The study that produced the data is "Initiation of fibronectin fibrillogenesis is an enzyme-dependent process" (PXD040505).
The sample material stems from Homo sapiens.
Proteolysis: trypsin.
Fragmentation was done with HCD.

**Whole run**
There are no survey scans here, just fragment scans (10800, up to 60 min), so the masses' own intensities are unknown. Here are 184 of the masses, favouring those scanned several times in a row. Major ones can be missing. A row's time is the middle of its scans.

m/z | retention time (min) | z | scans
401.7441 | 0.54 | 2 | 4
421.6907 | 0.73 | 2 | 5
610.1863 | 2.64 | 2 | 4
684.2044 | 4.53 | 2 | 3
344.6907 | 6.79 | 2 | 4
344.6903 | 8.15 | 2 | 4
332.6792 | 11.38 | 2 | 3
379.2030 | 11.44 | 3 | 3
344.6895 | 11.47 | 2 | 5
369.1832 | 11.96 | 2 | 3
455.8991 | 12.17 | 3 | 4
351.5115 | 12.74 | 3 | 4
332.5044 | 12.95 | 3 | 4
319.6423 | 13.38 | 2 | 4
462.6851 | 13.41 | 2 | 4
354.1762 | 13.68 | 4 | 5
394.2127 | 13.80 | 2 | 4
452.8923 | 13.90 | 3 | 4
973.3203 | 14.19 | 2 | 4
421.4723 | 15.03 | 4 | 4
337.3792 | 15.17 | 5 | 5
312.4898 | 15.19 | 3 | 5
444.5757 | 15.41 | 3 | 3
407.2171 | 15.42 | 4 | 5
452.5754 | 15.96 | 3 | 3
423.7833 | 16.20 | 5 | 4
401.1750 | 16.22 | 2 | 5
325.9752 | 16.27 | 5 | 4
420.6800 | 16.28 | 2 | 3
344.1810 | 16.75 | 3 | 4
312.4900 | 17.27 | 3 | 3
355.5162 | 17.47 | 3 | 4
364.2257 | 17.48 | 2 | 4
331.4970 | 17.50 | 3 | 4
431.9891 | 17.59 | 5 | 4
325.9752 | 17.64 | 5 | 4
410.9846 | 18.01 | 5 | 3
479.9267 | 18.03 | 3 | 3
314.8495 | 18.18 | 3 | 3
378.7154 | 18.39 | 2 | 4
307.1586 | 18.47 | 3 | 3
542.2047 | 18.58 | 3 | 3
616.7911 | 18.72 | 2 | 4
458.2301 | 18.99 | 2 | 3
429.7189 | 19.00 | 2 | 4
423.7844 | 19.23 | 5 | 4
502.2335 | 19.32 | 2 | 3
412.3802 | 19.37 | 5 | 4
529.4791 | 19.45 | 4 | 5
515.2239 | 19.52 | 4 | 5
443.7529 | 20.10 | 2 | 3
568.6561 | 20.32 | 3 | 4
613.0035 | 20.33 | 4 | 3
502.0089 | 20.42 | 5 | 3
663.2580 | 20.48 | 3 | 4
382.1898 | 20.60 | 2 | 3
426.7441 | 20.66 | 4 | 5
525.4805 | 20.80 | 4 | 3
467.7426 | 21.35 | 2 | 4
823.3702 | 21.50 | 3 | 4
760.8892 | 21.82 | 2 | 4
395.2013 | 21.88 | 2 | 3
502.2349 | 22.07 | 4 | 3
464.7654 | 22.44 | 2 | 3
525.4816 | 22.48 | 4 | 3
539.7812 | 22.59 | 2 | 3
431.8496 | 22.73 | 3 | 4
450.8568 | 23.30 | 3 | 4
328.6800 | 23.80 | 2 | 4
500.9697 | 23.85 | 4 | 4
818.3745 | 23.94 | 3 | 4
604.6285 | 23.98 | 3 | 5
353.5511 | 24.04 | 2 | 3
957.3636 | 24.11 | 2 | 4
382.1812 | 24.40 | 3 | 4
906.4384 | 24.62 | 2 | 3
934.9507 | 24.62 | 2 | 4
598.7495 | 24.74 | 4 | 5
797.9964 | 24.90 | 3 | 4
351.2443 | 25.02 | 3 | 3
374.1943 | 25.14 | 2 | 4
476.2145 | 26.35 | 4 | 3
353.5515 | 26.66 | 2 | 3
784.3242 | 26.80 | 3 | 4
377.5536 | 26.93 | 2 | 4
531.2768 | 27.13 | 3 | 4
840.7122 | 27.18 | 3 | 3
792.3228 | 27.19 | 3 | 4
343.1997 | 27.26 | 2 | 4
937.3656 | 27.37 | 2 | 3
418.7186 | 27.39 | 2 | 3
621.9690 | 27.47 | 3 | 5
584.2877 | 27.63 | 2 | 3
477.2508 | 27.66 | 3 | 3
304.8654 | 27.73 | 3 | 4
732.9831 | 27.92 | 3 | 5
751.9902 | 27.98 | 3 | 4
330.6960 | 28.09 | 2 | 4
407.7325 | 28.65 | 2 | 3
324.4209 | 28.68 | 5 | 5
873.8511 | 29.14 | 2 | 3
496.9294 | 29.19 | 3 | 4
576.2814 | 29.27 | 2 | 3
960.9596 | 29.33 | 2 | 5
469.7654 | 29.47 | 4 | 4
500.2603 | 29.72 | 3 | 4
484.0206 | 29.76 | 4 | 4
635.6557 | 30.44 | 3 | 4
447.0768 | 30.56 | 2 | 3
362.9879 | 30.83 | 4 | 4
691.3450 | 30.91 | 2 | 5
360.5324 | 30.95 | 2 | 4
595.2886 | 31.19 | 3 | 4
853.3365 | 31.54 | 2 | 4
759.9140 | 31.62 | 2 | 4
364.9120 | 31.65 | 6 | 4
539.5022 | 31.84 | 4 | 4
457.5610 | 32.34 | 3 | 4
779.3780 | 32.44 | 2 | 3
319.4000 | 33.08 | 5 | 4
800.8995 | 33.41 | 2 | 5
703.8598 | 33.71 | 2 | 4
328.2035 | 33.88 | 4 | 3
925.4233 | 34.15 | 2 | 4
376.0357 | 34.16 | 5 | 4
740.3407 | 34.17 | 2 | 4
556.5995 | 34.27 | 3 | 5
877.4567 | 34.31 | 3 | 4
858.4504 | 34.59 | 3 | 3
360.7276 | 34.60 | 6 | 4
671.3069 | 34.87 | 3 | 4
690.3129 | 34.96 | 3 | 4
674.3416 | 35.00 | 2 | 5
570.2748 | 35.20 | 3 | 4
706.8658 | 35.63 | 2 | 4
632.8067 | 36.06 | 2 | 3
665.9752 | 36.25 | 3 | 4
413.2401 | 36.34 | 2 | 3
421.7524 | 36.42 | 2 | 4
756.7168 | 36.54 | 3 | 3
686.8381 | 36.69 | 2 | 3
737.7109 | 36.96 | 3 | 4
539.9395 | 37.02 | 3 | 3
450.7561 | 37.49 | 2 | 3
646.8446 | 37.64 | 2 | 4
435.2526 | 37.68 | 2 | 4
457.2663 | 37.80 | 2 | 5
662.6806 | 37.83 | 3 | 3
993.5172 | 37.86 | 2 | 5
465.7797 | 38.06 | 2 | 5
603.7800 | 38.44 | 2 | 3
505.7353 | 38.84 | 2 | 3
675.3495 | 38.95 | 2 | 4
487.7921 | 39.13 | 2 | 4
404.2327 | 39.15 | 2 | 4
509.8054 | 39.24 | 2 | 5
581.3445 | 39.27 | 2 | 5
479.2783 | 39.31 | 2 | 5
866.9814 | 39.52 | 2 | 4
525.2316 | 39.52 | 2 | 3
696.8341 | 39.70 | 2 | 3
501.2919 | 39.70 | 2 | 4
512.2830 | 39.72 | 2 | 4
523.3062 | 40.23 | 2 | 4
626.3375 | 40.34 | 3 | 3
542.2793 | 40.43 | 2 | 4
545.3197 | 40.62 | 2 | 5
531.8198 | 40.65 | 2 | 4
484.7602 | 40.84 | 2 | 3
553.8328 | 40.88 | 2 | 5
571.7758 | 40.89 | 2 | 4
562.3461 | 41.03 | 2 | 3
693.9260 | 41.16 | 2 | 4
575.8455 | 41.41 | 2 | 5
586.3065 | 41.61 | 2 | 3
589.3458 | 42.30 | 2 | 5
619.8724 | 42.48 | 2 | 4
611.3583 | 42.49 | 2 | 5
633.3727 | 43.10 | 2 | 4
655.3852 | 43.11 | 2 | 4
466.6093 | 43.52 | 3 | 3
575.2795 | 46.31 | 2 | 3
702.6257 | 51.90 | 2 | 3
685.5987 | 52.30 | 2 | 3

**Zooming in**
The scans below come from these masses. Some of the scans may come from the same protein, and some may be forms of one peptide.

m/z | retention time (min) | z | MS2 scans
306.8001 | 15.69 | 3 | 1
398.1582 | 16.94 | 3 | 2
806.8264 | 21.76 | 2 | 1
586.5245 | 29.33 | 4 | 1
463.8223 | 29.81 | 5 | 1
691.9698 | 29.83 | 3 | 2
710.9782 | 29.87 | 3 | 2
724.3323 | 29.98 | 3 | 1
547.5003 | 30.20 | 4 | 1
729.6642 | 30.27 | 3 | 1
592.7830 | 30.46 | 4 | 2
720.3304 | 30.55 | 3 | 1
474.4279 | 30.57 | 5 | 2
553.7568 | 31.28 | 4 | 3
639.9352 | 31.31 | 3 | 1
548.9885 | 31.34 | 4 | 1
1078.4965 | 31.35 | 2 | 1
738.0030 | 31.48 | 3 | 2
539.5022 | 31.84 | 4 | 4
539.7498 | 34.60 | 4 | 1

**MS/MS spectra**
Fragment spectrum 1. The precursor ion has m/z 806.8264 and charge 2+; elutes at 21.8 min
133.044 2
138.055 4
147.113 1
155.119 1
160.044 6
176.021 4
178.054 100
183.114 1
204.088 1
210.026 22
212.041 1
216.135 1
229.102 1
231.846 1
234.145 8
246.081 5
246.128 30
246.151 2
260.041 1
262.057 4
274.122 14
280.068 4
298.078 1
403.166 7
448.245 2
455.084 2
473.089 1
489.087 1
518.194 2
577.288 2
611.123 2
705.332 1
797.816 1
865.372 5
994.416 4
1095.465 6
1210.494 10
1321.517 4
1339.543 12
Peaks accounted for:
y1 +K	147.113
y2 +S	234.145
y4 +DV	448.245
y5 +E	577.288
y7 +C[+57.0215]Q	865.372
y8 +E	994.416
y9 +T	1095.465
y10 +D	1210.494
y11 +E	1339.543
b2 +C[+57.0215]L	274.122
b3 +E	403.166
b4 +D	518.194
y2-H2O	216.135
y11-H2O	1321.517
a1	133.044
a2	246.128
prec-H2O++	797.816
Proposed peptides:
  C[+57.0215]LEDTEC[+57.0215]QEDVSK [99%]
Protein: Lysyl oxidase homolog 3 (LOXL3, P58215)

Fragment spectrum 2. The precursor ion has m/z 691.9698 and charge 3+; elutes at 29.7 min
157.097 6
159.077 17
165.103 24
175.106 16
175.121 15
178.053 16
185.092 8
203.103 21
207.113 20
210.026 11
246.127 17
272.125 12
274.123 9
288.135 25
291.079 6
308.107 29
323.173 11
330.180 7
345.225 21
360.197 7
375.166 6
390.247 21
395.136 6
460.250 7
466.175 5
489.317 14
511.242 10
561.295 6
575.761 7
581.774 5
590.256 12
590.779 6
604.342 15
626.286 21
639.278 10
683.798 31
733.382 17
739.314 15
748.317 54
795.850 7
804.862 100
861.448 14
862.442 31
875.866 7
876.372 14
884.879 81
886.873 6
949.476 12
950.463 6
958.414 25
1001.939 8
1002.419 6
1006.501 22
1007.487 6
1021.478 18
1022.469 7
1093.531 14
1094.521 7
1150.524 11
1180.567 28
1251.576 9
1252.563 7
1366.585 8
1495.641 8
Peaks accounted for:
y1 +R	175.121
y3 +SK	390.247
y4 +V	489.317
y5 +D	604.342
y6 +E	733.382
y7 +Q	861.448
y8 +C[+57.0215]	1021.478
y8++	511.242
y9 +E	1150.524
y9++	575.761
y10 +T	1251.576
y10++	626.286
y11 +D	1366.585
y11++	683.798
y12 +E	1495.641
y12++	748.317
y13++ +L	804.862
y14++ +C[+57.0215]	884.879
y14+++	590.256
y15++ +F	958.414
y15+++	639.278
y16++ +S	1001.939
b2 +AS	159.077
b4 +FC[+57.0215]	466.175
y12-H2O++	739.314
y13-H2O++	795.850
y14-H2O++	875.866
y14-NH3++	876.372
b3-H2O	288.135
internal-C[+57.0215]L-CO	246.127
internal-C[+57.0215]L	274.123
internal-FC[+57.0215]	308.107
internal-SFC[+57.0215]	395.136
Proposed peptides:
  ASFC[+57.0215]LEDTEC[+57.0215]QEDVSKR [99%]
Protein: Lysyl oxidase homolog 3 (LOXL3, P58215)

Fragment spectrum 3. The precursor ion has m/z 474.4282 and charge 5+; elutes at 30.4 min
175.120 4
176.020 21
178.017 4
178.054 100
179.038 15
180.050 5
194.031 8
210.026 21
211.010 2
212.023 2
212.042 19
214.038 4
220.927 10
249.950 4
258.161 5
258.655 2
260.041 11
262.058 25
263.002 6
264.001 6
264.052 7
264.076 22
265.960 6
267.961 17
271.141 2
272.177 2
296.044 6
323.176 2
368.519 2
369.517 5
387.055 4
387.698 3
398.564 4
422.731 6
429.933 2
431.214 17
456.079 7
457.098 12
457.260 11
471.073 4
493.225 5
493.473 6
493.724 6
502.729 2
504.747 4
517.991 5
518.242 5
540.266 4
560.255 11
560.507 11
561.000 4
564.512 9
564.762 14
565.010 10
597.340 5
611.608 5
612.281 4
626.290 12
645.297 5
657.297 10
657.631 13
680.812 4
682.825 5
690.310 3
Peaks accounted for:
y1 +R	175.120
y4++ +ANR	258.655
y5++ +E	323.176
y6++ +E	387.698
y7++ +S	431.214
y8++ +F	504.747
y9++ +A	540.266
y11++ +GD	626.290
b7++	502.729
b10++ +IGD	645.297
b11++ +A	680.812
b7-H2O++	493.724
Proposed peptides:
  [+57.0215]-IWVHNC[+57.0215]HIGDAFSEEANRR [35%]
  IWVHNC[+57.0215]H[+57.0215]IGDAFSEEANRR [20%]
  IWVH[+57.0215]NC[+57.0215]HIGDAFSEEANRR [20%]
Protein: Lysyl oxidase homolog 3 (LOXL3, P58215), if the peptide is right

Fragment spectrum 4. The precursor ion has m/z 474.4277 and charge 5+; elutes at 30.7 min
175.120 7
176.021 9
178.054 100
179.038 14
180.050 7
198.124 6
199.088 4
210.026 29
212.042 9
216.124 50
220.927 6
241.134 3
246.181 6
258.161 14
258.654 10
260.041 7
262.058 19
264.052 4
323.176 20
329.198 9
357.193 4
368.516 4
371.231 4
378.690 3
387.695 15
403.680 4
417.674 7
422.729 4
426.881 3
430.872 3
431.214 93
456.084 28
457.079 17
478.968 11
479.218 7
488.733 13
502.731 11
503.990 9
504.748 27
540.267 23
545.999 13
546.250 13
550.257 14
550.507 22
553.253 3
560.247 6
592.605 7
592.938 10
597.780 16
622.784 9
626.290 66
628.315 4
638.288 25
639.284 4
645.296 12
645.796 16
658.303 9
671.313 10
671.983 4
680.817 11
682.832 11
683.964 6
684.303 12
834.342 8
Peaks accounted for:
y1 +R	175.120
y4++ +ANR	258.654
y5++ +E	323.176
y6++ +E	387.695
y7++ +S	431.214
y8++ +F	504.748
y9++ +A	540.267
y10++ +D	597.780
y11++ +G	626.290
y12++ +I	682.832
y15+++ +NC[+57.0215]H	592.605
y16+++ +H	638.288
y17+++ +V	671.313
b2 +[+57.0215]-IW	357.193
b7++	502.731
b10++ +IGD	645.296
b11++ +A	680.817
y5-NH3	628.315
y6-H2O++	378.690
a2	329.198
y15+++ iso1	592.938
b10++ iso1	645.796
Proposed peptides:
  [+57.0215]-IWVHNC[+57.0215]HIGDAFSEEANRR [70%]
Protein: Lysyl oxidase homolog 3 (LOXL3, P58215), if the peptide is right

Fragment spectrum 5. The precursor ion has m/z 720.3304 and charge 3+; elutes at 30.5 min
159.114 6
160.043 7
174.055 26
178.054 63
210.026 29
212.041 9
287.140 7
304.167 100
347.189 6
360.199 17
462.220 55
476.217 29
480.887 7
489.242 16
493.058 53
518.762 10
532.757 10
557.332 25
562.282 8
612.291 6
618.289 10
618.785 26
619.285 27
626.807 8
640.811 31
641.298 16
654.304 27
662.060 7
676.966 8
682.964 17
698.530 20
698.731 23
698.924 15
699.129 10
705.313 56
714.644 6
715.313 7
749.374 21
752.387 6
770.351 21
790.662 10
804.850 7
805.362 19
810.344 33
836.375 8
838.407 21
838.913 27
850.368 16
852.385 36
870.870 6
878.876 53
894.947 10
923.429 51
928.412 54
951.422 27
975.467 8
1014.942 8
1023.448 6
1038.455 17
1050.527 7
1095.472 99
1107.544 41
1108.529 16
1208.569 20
Peaks accounted for:
y3 +ANR	360.199
y4 +E	489.242
y5 +E	618.289
y6 +S	705.313
y7 +F	852.385
y8 +A	923.429
y8++	462.220
y9 +D	1038.455
y10 +G	1095.472
y11 +I	1208.569
y14++ +NC[+57.0215]H	810.344
y15++ +H	878.876
y16++ +V	928.412
y17++ +W[+3.9949]	1023.448
b2 +IW[+3.9949]	304.167
b7	951.422
b7++	476.217
b8++ +I	532.757
b10++ +GD	618.785
b11++ +A	654.304
y17-NH3++	1014.942
prec-NH3+++	714.644
b10++ iso1	619.285
Proposed peptides:
  IW[+3.9949]VHNC[+57.0215]HIGDAFSEEANR [90%]
Protein: Lysyl oxidase homolog 3 (LOXL3, P58215)

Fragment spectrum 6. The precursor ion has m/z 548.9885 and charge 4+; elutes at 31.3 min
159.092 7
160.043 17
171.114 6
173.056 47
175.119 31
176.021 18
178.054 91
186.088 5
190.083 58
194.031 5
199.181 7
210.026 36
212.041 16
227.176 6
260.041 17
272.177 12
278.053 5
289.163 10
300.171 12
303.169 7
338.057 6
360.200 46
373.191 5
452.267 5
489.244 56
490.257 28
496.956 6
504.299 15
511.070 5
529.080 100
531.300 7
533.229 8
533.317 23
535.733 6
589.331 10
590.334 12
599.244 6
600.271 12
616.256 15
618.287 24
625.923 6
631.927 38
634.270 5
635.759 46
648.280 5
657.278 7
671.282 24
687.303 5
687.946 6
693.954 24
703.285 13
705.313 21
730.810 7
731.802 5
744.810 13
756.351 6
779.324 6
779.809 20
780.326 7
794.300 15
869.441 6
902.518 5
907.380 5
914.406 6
Relative to scan 5, this peptide measures about 33.96 Da heavier. Shared peaks include that scan's y3, y4, y5 and y6. Moved by the same mass, divided by the ion's charge: scan 5's b10++ to 635.759, b11++ to 671.282.
Peaks accounted for:
y1 +R	175.119
y2 +N	289.163
y3 +A	360.200
y4 +E	489.244
y5 +E	618.287
y6 +S	705.313
y16+++	631.927
y17+++ +W	693.954
b2 +IW	300.171
b10++	635.759
b11++ +A	671.282
b12++ +F	744.810
y5-H2O	600.271
y6-H2O	687.303
b13-H2O++	779.324
b13-NH3++	779.809
a2	272.177
imm W	159.092
Proposed peptides:
  IWVHNC[+57.0215]HIGDAFSEEANR plus a calcium ion in place of two protons (+37.947 Da), site not determined [90%]
Protein: Lysyl oxidase homolog 3 (LOXL3, P58215)

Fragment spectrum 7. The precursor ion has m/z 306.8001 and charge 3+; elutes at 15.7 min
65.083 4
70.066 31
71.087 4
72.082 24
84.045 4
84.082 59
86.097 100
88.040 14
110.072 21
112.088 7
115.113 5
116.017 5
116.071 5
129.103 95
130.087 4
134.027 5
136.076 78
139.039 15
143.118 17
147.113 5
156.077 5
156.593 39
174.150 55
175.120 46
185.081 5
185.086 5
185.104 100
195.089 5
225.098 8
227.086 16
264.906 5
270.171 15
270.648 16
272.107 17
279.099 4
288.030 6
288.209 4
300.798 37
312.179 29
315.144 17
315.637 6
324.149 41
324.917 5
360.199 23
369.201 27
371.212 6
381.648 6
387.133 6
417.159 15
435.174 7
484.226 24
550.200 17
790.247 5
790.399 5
Peaks accounted for:
y1 +R	175.120
y2 +H	312.179
y2++	156.593
y3 +G	369.201
y3++	185.104
y4 +D	484.226
y5++ +Y	324.149
b2 +C[+39.9949]K	272.107
b3 +Y	435.174
b4 +D	550.200
y5-H2O++	315.144
y5-NH3++	315.637
b3-H2O	417.159
a1	116.017
prec-H2O+++	300.798
internal-GH	195.089
internal-YD	279.099
imm K-NH3	84.082
imm D	88.040
imm H	110.072
imm R-NH3	112.088
imm Y	136.076
Proposed peptides:
  C[+39.9949]KYDGHR [60%]
Protein: Lysyl oxidase homolog 3 (LOXL3, P58215) (or a close relative), if the peptide is right

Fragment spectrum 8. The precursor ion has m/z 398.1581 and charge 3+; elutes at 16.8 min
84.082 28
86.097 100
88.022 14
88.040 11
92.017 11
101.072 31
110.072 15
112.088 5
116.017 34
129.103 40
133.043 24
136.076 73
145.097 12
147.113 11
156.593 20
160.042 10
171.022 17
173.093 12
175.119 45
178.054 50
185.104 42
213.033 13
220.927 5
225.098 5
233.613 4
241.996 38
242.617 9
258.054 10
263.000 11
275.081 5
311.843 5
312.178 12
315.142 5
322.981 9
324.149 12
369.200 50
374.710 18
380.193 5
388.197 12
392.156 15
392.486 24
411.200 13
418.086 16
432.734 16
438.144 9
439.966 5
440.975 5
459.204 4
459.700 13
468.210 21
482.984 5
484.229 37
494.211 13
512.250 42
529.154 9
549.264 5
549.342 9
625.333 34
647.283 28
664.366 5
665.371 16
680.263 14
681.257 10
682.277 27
Peaks accounted for:
y1 +R	175.119
y2 +H	312.178
y2++	156.593
y3 +G	369.200
y3++	185.104
y4 +D	484.229
y4++	242.617
y5++ +Y	324.149
y6++ +K	388.197
y7++ +C[+57.0215]	468.210
b2 +C[+57.0215]N[-17.0265]	258.054
b3 +C[+57.0215]	418.086
y4-H2O++	233.613
y5-H2O++	315.142
y7-H2O++	459.204
y7-NH3++	459.700
b4-NH3	529.154
a1	133.043
prec-H2O+++	392.156
prec-NH3+++	392.486
imm K-NH3	84.082
imm D	88.040
imm H	110.072
imm R-NH3	112.088
imm Y	136.076
Proposed peptides:
  C[+57.0215]N[-17.0265]C[+57.0215]KYDGHR [90%]
Protein: Lysyl oxidase homolog 3 (LOXL3, P58215)

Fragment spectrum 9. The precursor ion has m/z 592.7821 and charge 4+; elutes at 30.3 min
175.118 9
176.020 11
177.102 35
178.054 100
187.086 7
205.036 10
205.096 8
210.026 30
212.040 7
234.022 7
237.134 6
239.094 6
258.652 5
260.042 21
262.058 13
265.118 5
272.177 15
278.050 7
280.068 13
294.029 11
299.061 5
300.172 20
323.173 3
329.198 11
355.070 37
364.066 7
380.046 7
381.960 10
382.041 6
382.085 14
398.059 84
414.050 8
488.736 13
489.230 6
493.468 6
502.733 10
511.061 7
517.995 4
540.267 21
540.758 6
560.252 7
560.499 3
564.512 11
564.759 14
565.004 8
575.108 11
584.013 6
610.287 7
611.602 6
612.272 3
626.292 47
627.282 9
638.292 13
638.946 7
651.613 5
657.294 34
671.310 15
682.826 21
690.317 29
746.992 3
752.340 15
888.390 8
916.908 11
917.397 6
Peaks accounted for: nothing assigned
Proposed peptides: unknown

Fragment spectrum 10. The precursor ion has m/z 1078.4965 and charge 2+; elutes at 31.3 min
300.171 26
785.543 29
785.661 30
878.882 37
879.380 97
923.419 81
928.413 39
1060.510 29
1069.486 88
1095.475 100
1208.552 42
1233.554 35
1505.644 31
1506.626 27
Peaks accounted for:
y8	923.419
y10 +GD	1095.475
y11 +I	1208.552
y13 +C[+57.0215]H	1505.644
y15++ +HN	878.882
y16++ +V	928.413
b2 +IW	300.171
b8	1060.510
prec-NH3++	1069.486
y15++ iso1	879.380
Proposed peptides:
  IWVHNC[+57.0215]HIGDAFSEEANR isolated at M+1 [90%]
Protein: Lysyl oxidase homolog 3 (LOXL3, P58215)

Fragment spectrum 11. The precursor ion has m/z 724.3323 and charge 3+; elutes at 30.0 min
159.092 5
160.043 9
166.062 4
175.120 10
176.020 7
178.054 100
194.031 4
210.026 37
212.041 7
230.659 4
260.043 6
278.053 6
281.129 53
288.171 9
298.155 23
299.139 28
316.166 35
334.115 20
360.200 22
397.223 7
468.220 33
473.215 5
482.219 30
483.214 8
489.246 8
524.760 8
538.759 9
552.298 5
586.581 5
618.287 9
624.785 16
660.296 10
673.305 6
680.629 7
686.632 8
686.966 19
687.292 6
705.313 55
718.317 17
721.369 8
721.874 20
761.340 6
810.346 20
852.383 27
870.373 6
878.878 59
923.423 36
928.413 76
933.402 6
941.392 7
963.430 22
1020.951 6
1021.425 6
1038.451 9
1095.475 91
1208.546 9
Relative to scan 5, the neutral mass is about 12.01 Da heavier. Shared peaks include scan 5's y7, y8, y9, y10, y11, y14++, y15++ and y16++. Shifted by that mass, divided by the ion's charge: scan 5's b2 to 316.166, b7 to 963.430, b7++ to 482.219, b8++ to 538.759, b10++ to 624.785.
Peaks accounted for:
y1 +R	175.120
y3 +AN	360.200
y4 +E	489.246
y5 +E	618.287
y6 +S	705.313
y7 +F	852.383
y8 +A	923.423
y9 +D	1038.451
y10 +G	1095.475
y11 +I	1208.546
y12++ +H	673.305
y14++ +NC[+57.0215]	810.346
y15++ +H	878.878
y16++ +V	928.413
y17+++ +W[+15.9949]	686.632
b2 +IW[+15.9949]	316.166
b4 +VH	552.298
b7 +NC[+57.0215]H	963.430
b7++	482.219
b8++ +I	538.759
b10++ +GD	624.785
b11++ +A	660.296
y9-NH3	1021.425
y15-NH3++	870.373
y17-NH3++	1020.951
b2-H2O	298.155
b3-H2O	397.223
b7-H2O++	473.215
b16-NH3++	933.402
a2	288.171
prec-H2O+++	718.317
imm W	159.092
y17+++ iso1	686.966
Proposed peptides:
  IW[+15.9949]VHNC[+57.0215]HIGDAFSEEANR [75%]
Protein: Lysyl oxidase homolog 3 (LOXL3, P58215), if the peptide is right

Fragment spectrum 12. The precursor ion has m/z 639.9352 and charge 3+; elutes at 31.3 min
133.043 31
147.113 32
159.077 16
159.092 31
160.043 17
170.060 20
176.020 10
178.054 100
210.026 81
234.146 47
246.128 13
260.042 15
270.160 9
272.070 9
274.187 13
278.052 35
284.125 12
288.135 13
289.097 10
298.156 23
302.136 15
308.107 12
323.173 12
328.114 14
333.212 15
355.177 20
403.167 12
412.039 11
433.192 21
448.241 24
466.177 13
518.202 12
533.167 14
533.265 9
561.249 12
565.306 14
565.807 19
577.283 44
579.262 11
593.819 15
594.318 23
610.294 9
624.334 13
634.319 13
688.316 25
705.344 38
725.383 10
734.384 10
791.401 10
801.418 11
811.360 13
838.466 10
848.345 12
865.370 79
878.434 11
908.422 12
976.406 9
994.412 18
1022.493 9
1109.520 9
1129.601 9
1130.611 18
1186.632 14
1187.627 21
Relative to scan 2, the neutral mass is about 156.10 Da lighter. The peaks in common include that scan's b2 and b4. Shifted by that mass: that scan's y3 to 234.146 (y2 here), y4 to 333.212 (y3 here), y5 to 448.241 (y4 here), y6 to 577.283 (y5 here), y7 to 705.344 (y6 here).
Peaks accounted for:
y1 +K	147.113
y2 +S	234.146
y3 +V	333.212
y4 +D	448.241
y5 +E	577.283
y6 +Q	705.344
y7 +C[+57.0215]	865.370
y7++	433.192
y8 +E	994.412
b2 +AS	159.077
b4 +FC[+57.0215]	466.177
b5 +L	579.262
y6-NH3	688.316
y7-NH3	848.345
y8-H2O	976.406
b3-H2O	288.135
b5-H2O	561.249
internal-DVS-H2O	284.125
internal-DVS	302.136
internal-C[+57.0215]LE	403.167
internal-C[+57.0215]QED	533.167
imm C(cam)	133.043
Proposed peptides:
  ASFC[+57.0215]LEDTEC[+57.0215]QEDVSK [99%]
Protein: Lysyl oxidase homolog 3 (LOXL3, P58215)

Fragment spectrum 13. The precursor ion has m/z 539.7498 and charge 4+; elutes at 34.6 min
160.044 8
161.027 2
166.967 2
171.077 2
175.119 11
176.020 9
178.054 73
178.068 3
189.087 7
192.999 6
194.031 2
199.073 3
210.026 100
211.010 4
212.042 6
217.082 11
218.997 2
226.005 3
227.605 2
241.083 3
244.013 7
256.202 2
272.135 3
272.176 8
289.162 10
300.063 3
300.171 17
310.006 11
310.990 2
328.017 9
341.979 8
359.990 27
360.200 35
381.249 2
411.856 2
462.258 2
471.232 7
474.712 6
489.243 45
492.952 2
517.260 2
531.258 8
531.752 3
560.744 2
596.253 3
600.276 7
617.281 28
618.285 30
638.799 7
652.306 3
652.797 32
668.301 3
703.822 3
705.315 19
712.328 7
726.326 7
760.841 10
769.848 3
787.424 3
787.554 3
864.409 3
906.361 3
Compared with scan 5, the neutral mass is about 3.00 Da lighter. Recurring here: scan 5's y3, y4, y5 and y6. Moved by the same mass, divided by the ion's charge: scan 5's b7++ to 474.712, b8++ to 531.258, b10++ to 617.281, b11++ to 652.797.
Peaks accounted for:
y1 +R	175.119
y2 +N	289.162
y3 +A	360.200
y4 +E	489.243
y5 +E	618.285
y6 +S	705.315
b2 +IW	300.171
b7++	474.712
b8++ +I	531.258
b10++ +GD	617.281
b10+++	411.856
b11++ +A	652.797
b12++ +F	726.326
b13++ +S	769.848
y2-NH3	272.135
y4-H2O	471.232
y5-H2O	600.276
b13-H2O++	760.841
a2	272.176
internal-SE-CO	189.087
internal-SE-H2O	199.073
internal-SE	217.082
Proposed peptides:
  IWVHN[+0.9840]C[+57.0215]HIGDAFSEEANR [95%]
Protein: Lysyl oxidase homolog 3 (LOXL3, P58215)

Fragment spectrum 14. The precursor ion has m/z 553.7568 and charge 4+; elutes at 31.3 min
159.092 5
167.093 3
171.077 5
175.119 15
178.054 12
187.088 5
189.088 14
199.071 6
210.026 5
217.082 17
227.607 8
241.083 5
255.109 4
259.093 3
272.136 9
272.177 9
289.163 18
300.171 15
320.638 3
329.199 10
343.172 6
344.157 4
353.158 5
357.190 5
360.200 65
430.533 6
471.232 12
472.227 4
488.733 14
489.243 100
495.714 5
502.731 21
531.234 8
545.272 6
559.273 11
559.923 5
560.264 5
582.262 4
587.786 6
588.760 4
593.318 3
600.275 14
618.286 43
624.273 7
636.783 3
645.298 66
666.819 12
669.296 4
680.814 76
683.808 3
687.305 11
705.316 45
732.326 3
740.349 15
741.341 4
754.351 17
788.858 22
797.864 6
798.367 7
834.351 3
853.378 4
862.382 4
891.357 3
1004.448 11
Against scan 6, the neutral mass is about 19.07 Da heavier. Shared peaks include scan 6's b2, y1, y2, y3, y4, y5 and y6. Shifted by that mass, divided by the ion's charge: that scan's b10++ to 645.298, b11++ to 680.814, b12++ to 754.351.
Peaks accounted for:
y1 +R	175.119
y2 +N	289.163
y3 +A	360.200
y4 +E	489.243
y5 +E	618.286
y6 +S	705.316
y6++	353.158
b2 +IW	300.171
b4 +VH[+57.0215]	593.318
b7 +NC[+57.0215]H	1004.448
b7++	502.731
b8++ +I	559.273
b9++ +G	587.786
b10++ +D	645.298
b10+++	430.533
b11++ +A	680.814
b12++ +F	754.351
b13++ +S	797.864
b14++ +E	862.382
y2-NH3	272.136
y3-NH3	343.172
y4-H2O	471.232
y5-H2O	600.275
y6-H2O	687.305
y6-H2O++	344.157
b10-NH3++	636.783
b13-H2O++	788.858
b14-H2O++	853.378
a2	272.177
internal-SE-CO	189.088
internal-SE-H2O	199.071
internal-SE	217.082
internal-EE-H2O	241.083
internal-EE	259.093
imm W	159.092
b13++ iso1	798.367
Proposed peptides:
  IWVH[+57.0215]NC[+57.0215]HIGDAFSEEANR [50%]
  IWVHNC[+57.0215]H[+57.0215]IGDAFSEEANR [10%]
  [+57.0215]-IWVHNC[+57.0215]HIGDAFSEEANR [5%]
Protein: Lysyl oxidase homolog 3 (LOXL3, P58215), if the peptide is right

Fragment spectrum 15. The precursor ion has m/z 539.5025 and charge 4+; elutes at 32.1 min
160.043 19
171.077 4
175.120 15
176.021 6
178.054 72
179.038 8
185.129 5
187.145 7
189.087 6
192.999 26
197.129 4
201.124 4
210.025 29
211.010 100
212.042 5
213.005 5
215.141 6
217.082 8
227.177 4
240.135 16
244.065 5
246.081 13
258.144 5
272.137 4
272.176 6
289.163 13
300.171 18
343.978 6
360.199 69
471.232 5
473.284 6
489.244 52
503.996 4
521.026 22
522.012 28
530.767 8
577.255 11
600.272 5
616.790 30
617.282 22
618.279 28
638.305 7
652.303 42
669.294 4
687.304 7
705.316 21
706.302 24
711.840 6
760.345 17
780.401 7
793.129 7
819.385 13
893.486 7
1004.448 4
Against scan 13, this peptide measures about 0.99 Da lighter. Recurring here: that scan's b2, y1, y2, y3, y4, y5 and y6. Moved by the same mass, divided by the ion's charge: that scan's b8++ to 530.767, b10++ to 616.790, b11++ to 652.303.
Peaks accounted for:
y1 +R	175.120
y2 +N	289.163
y3 +A	360.199
y4 +E	489.244
y5 +E	618.279
y6 +S	705.316
b2 +IW	300.171
b8++	530.767
b10++ +GD	616.790
b11++ +A	652.303
y2-NH3	272.137
y4-H2O	471.232
y5-H2O	600.272
y6-H2O	687.304
b13-H2O++	760.345
a2	272.176
Proposed peptides:
  IWVHNC[+57.0215]HIGDAFSEEANR [99%]
Protein: Lysyl oxidase homolog 3 (LOXL3, P58215)

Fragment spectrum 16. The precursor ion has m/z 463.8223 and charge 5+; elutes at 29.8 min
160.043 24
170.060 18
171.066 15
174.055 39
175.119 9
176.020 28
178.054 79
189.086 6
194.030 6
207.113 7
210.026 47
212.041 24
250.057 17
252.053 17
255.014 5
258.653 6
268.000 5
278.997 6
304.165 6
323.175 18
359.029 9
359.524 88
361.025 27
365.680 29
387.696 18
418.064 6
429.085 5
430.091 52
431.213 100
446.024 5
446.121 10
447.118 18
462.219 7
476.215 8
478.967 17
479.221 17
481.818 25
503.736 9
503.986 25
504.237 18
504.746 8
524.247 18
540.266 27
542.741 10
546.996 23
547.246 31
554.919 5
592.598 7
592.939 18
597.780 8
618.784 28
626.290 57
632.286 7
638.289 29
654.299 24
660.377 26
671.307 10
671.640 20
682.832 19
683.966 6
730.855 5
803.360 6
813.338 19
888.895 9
Compared with scan 5, this peptide measures about 156.11 Da heavier. Recurring here: that scan's b2, b7++, b10++ and b11++. Moved by the same mass, divided by the ion's charge: scan 5's y8++ to 540.266 (y9++ here).
Peaks accounted for:
y1 +R	175.119
y4++ +ANR	258.653
y5++ +E	323.175
y6++ +E	387.696
y7++ +S	431.213
y8++ +F	504.746
y9++ +A	540.266
y10++ +D	597.780
y11++ +G	626.290
y12++ +I	682.832
y15+++ +NC[+57.0215]H	592.598
y16+++ +H	638.289
y17+++ +V	671.307
b2 +IW[+3.9949]	304.165
b7++	476.215
b10++ +IGD	618.784
b11++ +A	654.299
b8-NH3++	524.247
y17+++ iso1	671.640
Proposed peptides:
  IW[+3.9949]VHNC[+57.0215]HIGDAFSEEANRR [85%]
Protein: Lysyl oxidase homolog 3 (LOXL3, P58215)

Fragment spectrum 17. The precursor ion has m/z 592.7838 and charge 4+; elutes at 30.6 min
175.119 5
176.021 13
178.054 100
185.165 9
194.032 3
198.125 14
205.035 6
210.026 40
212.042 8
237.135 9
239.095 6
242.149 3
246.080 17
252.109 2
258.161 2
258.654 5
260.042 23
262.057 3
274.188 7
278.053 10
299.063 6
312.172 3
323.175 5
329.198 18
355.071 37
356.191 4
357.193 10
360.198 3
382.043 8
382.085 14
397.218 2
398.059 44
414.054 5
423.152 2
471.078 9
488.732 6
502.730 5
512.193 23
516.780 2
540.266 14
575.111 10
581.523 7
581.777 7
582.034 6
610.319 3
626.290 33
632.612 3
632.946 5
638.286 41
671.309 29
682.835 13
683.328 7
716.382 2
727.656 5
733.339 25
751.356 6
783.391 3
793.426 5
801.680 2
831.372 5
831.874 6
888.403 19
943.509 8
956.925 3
Relative to scan 16, the neutral mass is about 53.03 Da heavier. Recurring here: that scan's y1, y4++, y5++, y9++, y11++, y12++, y16+++ and y17+++. Moved by the same mass, divided by the ion's charge: that scan's b2 to 357.193, b7++ to 502.730.
Peaks accounted for:
y1 +R	175.119
y4++ +ANR	258.654
y5++ +E	323.175
y9++	540.266
y11++ +GD	626.290
y12++ +I	682.835
y13++ +H	751.356
y14++ +C[+57.0215]	831.372
y15++ +N	888.403
y16++ +H	956.925
y16+++	638.286
y17+++ +V	671.309
y18+++ +W	733.339
b2 +[+57.0215]-IW	357.193
b7++	502.730
a2	329.198
y14++ iso1	831.874
Proposed peptides:
  [+57.0215]-IWVHNC[+57.0215]HIGDAFSEEANRR [70%]
Protein: Lysyl oxidase homolog 3 (LOXL3, P58215), if the peptide is right

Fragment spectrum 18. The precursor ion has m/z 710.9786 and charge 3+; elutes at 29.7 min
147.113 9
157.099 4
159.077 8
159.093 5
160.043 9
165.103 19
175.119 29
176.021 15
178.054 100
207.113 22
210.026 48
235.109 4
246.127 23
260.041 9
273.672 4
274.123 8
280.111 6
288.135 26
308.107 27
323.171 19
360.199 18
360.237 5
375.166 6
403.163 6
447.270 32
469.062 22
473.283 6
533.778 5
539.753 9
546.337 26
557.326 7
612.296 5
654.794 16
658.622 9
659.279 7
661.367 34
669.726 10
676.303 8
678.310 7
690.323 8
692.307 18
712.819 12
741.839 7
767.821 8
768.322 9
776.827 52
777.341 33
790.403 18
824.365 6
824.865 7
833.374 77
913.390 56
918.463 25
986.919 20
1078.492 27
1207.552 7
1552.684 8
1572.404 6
Relative to scan 2, the neutral mass is about 57.03 Da heavier. The peaks in common include that scan's b2 and y1. Shifted by that mass: that scan's y3 to 447.270, y4 to 546.337, y5 to 661.367, y6 to 790.403, y7 to 918.463.
Peaks accounted for:
y1 +R	175.119
y2 +K[+57.0215]	360.237
y3 +S	447.270
y4 +V	546.337
y4++	273.672
y5 +D	661.367
y6 +E	790.403
y7 +Q	918.463
y8 +C[+57.0215]	1078.492
y8++	539.753
y9 +E	1207.552
y10++ +T	654.794
y12 +ED	1552.684
y12++	776.827
y13++ +L	833.374
y14++ +C[+57.0215]	913.390
y15++ +F	986.919
b2 +AS	159.077
y12-H2O++	767.821
y12-NH3++	768.322
y13-H2O++	824.365
y13-NH3++	824.865
b3-H2O	288.135
internal-SF-CO	207.113
internal-SF	235.109
internal-C[+57.0215]L-CO	246.127
internal-C[+57.0215]L	274.123
internal-FC[+57.0215]-CO	280.111
internal-FC[+57.0215]	308.107
internal-C[+57.0215]LE	403.163
Proposed peptides:
  ASFC[+57.0215]LEDTEC[+57.0215]QEDVSK[+57.0215]R [90%]
Protein: Lysyl oxidase homolog 3 (LOXL3, P58215)

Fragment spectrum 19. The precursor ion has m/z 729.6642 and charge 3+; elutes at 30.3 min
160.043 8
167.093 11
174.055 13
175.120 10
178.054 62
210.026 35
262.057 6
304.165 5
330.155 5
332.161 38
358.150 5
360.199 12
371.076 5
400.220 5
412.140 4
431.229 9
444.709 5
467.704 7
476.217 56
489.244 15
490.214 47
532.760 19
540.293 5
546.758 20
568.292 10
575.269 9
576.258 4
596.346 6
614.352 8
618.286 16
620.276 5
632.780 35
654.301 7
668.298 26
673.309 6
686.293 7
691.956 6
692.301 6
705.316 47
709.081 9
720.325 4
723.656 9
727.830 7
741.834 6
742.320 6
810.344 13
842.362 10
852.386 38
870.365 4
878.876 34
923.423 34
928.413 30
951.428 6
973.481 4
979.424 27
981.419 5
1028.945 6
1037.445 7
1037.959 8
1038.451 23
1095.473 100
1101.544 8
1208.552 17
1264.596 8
Relative to scan 15, this peptide measures about 31.99 Da heavier. Recurring here: that scan's y1, y3, y4, y5 and y6. Moved by the same mass, divided by the ion's charge: that scan's b2 to 332.161, b8++ to 546.758, b10++ to 632.780, b11++ to 668.298.
Peaks accounted for:
y1 +R	175.120
y3 +AN	360.199
y4 +E	489.244
y5 +E	618.286
y6 +S	705.316
y7 +F	852.386
y8 +A	923.423
y9 +D	1038.451
y10 +G	1095.473
y11 +I	1208.552
y12++ +H	673.309
y14++ +NC[+57.0215]	810.344
y15++ +H	878.876
y16++ +V	928.413
y17++ +W[+31.9898]	1037.445
b2 +IW[+31.9898]	332.161
b3 +V	431.229
b4 +H	568.292
b6 +NC[+57.0215]	842.362
b7 +H	979.424
b7++	490.214
b8++ +I	546.758
b9++ +G	575.269
b10++ +D	632.780
b11++ +A	668.298
b12++ +F	741.834
y15-NH3++	870.365
y17-NH3++	1028.945
a2	304.165
a4	540.293
a7	951.428
prec-H2O+++	723.656
internal-HNC[+57.0215]	412.140
Proposed peptides:
  IW[+31.9898]VHNC[+57.0215]HIGDAFSEEANR [90%]
Protein: Lysyl oxidase homolog 3 (LOXL3, P58215)

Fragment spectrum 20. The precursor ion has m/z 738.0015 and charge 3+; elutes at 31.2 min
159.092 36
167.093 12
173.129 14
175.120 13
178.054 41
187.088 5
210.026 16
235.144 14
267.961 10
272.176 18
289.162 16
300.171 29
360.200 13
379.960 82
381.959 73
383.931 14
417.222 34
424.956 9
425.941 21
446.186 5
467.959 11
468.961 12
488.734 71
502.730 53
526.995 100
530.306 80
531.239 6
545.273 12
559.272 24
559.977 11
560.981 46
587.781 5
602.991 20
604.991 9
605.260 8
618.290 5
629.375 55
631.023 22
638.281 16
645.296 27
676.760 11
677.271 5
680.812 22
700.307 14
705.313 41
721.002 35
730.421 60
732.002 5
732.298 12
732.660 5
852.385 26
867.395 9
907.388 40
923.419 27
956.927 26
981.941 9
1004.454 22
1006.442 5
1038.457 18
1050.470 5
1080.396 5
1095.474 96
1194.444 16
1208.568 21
Against scan 15, the neutral mass is about 57.00 Da heavier. The peaks in common include that scan's b2, y1, y2, y3, y5 and y6. Moved by the same mass, divided by the ion's charge: scan 15's b8++ to 559.272, b10++ to 645.296, b11++ to 680.812.
Peaks accounted for:
y1 +R	175.120
y2 +N	289.162
y3 +A	360.200
y5 +EE	618.290
y6 +S	705.313
y7 +F	852.385
y8 +A	923.419
y9 +D	1038.457
y10 +G	1095.474
y11 +I	1208.568
y15++	907.388
y15+++	605.260
y16++ +V	956.927
y16+++	638.281
y17+++ +W	700.307
b2 +IW	300.171
b6	867.395
b7 +H	1004.454
b7++	502.730
b8++ +I	559.272
b9++ +G	587.781
b10++ +D	645.296
b11++ +A	680.812
a2	272.176
prec-H2O+++	732.002
imm W	159.092
Proposed peptides:
  IWVH[+57.0215]NC[+57.0215]HIGDAFSEEANR [60%]
  IWVHNC[+57.0215]H[+57.0215]IGDAFSEEANR [10%]
Protein: Lysyl oxidase homolog 3 (LOXL3, P58215), if the peptide is right

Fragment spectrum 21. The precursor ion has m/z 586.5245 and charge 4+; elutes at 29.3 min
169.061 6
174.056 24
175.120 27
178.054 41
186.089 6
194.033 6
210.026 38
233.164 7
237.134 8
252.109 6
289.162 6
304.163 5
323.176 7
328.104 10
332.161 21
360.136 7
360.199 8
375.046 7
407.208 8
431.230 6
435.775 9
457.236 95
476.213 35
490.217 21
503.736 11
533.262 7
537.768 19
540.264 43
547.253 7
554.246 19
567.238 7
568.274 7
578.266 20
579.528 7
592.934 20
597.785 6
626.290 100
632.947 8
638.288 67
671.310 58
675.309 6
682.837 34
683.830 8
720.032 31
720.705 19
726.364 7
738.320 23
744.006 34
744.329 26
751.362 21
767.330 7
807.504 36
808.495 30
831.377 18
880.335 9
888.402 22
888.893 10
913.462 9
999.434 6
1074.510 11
Compared with scan 19, this peptide measures about 156.10 Da heavier. The peaks in common include scan 19's b2, b3, b7++ and y1. Moved by the same mass, divided by the ion's charge: scan 19's y12++ to 751.362 (y13++ here), y14++ to 888.402 (y15++ here).
Peaks accounted for:
y1 +R	175.120
y5++	323.176
y9++	540.264
y10++ +D	597.785
y11++ +G	626.290
y12++ +I	682.837
y13++ +H	751.362
y14++ +C[+57.0215]	831.377
y15++ +N	888.402
y16+++ +H	638.288
y17+++ +V	671.310
y17++++	503.736
y18+++ +W[+31.9898]	744.006
b2 +IW[+31.9898]	332.161
b3 +V	431.230
b7++	490.217
b8-H2O	1074.510
a2	304.163
internal-AN	186.089
internal-VH	237.134
internal-HN	252.109
Proposed peptides:
  IW[+31.9898]VHNC[+57.0215]HIGDAFSEEANRR [85%]
Protein: Lysyl oxidase homolog 3 (LOXL3, P58215)

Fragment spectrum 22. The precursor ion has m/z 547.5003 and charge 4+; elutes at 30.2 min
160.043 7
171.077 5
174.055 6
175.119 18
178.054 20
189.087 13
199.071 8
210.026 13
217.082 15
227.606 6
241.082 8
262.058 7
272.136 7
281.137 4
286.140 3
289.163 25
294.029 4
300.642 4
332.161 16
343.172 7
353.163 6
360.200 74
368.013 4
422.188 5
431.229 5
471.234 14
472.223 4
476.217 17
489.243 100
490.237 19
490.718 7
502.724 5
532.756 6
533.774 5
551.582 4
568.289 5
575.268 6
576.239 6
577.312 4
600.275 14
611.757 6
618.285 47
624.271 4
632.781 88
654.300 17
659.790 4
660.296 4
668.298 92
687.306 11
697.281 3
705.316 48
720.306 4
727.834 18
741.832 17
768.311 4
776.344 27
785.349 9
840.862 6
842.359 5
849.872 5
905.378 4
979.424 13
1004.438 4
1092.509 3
Same neutral mass as scan 19, at another charge and at about the same time. Shared peaks include scan 19's b10++, b11++, b12++, y1, y3, y4, y5 and y6.
Peaks accounted for:
y1 +R	175.119
y2 +N	289.163
y3 +A	360.200
y4 +E	489.243
y5 +E	618.285
y6 +S	705.316
y6++	353.163
b2 +IW[+31.9898]	332.161
b3 +V	431.229
b4 +H	568.289
b6 +NC[+57.0215]	842.359
b7 +H	979.424
b8 +I	1092.509
b9++ +G	575.268
b10++ +D	632.781
b10+++	422.188
b11++ +A	668.298
b12++ +F	741.832
b13++ +S	785.349
b14++ +E	849.872
y2-NH3	272.136
y3-NH3	343.172
y4-H2O	471.234
y5-H2O	600.275
y5-H2O++	300.642
y6-H2O	687.306
b10-NH3++	624.271
b11-NH3++	659.790
b13-H2O++	776.344
b14-H2O++	840.862
internal-SE-CO	189.087
internal-SE-H2O	199.071
internal-SE	217.082
internal-IGD	286.140
b11-NH3++ iso1	660.296
Proposed peptides:
  IW[+31.9898]VHNC[+57.0215]HIGDAFSEEANR [90%]
Protein: Lysyl oxidase homolog 3 (LOXL3, P58215)

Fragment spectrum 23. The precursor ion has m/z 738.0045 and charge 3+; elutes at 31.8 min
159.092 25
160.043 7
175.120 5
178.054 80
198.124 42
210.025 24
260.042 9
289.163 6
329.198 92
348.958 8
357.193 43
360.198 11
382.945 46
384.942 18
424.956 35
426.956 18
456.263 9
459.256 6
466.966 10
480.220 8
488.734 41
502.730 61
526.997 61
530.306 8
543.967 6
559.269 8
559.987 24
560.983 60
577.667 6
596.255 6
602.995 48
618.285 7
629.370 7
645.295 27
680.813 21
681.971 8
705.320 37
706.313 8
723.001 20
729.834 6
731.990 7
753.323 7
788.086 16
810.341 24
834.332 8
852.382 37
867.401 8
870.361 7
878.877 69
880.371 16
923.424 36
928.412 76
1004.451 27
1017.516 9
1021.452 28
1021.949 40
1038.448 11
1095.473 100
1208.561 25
Relative to scan 15, the neutral mass is about 57.01 Da heavier. Shared peaks include scan 15's y1, y2, y3, y5 and y6. Shifted by that mass, divided by the ion's charge: scan 15's b8++ to 559.269, b10++ to 645.295, b11++ to 680.813.
Peaks accounted for:
y1 +R	175.120
y2 +N	289.163
y3 +A	360.198
y5 +EE	618.285
y6 +S	705.320
y7 +F	852.382
y8 +A	923.424
y9 +D	1038.448
y10 +G	1095.473
y11 +I	1208.561
y13++ +C[+57.0215]H	753.323
y14++ +N	810.341
y15++ +H	878.877
y16++ +V	928.412
y17++ +W	1021.452
b2 +[+57.0215]-IW	357.193
b3 +V	456.263
b6 +HNC[+57.0215]	867.401
b7 +H	1004.451
b7++	502.730
b8++ +I	559.269
b10++ +GD	645.295
b11++ +A	680.813
y15-NH3++	870.361
a2	329.198
prec-H2O+++	731.990
imm W	159.092
y17++ iso1	1021.949
Proposed peptides:
  [+57.0215]-IWVHNC[+57.0215]HIGDAFSEEANR [85%]
Protein: Lysyl oxidase homolog 3 (LOXL3, P58215)

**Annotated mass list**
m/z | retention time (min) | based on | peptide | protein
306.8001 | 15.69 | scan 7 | C[+39.9949]KYDGHR (uncertain) | LOXL3 (or a close relative), if the peptide is right
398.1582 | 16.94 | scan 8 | C[+57.0215]N[-17.0265]C[+57.0215]KYDGHR | LOXL3
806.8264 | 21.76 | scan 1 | C[+57.0215]LEDTEC[+57.0215]QEDVSK | LOXL3
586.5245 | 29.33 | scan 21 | IW[+31.9898]VHNC[+57.0215]HIGDAFSEEANRR | LOXL3
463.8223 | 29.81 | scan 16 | IW[+3.9949]VHNC[+57.0215]HIGDAFSEEANRR | LOXL3
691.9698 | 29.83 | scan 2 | ASFC[+57.0215]LEDTEC[+57.0215]QEDVSKR | LOXL3
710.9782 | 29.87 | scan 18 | ASFC[+57.0215]LEDTEC[+57.0215]QEDVSK[+57.0215]R | LOXL3
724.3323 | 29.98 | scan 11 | IW[+15.9949]VHNC[+57.0215]HIGDAFSEEANR (uncertain) | LOXL3, if the peptide is right
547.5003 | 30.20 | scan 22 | IW[+31.9898]VHNC[+57.0215]HIGDAFSEEANR | LOXL3
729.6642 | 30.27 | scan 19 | IW[+31.9898]VHNC[+57.0215]HIGDAFSEEANR | LOXL3
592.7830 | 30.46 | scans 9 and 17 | [+57.0215]-IWVHNC[+57.0215]HIGDAFSEEANRR (uncertain) | LOXL3, if the peptide is right
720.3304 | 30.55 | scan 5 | IW[+3.9949]VHNC[+57.0215]HIGDAFSEEANR | LOXL3
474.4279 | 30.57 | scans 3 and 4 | [+57.0215]-IWVHNC[+57.0215]HIGDAFSEEANRR (uncertain) | LOXL3, if the peptide is right
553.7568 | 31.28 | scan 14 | IWVH[+57.0215]NC[+57.0215]HIGDAFSEEANR (uncertain) | LOXL3, if the peptide is right
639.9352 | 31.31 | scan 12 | ASFC[+57.0215]LEDTEC[+57.0215]QEDVSK | LOXL3
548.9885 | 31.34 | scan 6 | IWVHNC[+57.0215]HIGDAFSEEANR plus a calcium ion in place of two protons (+37.947 Da), site not determined | LOXL3
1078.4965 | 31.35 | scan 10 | IWVHNC[+57.0215]HIGDAFSEEANR isolated at M+1 | LOXL3
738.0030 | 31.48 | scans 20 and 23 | [+57.0215]-IWVHNC[+57.0215]HIGDAFSEEANR | LOXL3
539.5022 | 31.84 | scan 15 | IWVHNC[+57.0215]HIGDAFSEEANR | LOXL3
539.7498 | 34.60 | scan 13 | IWVHN[+0.9840]C[+57.0215]HIGDAFSEEANR | LOXL3

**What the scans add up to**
- Scans 1, 2, 5, 6, 8, 10, 12, 13, 15, 16, 18, 19, 21, 22 and 23: 6 peptides of Lysyl oxidase homolog 3 (LOXL3, P58215). These scans cover residues 635-651 and 713-740 of its 753 residues. Scans 3, 4, 7, 11, 14, 17 and 20 may belong here too.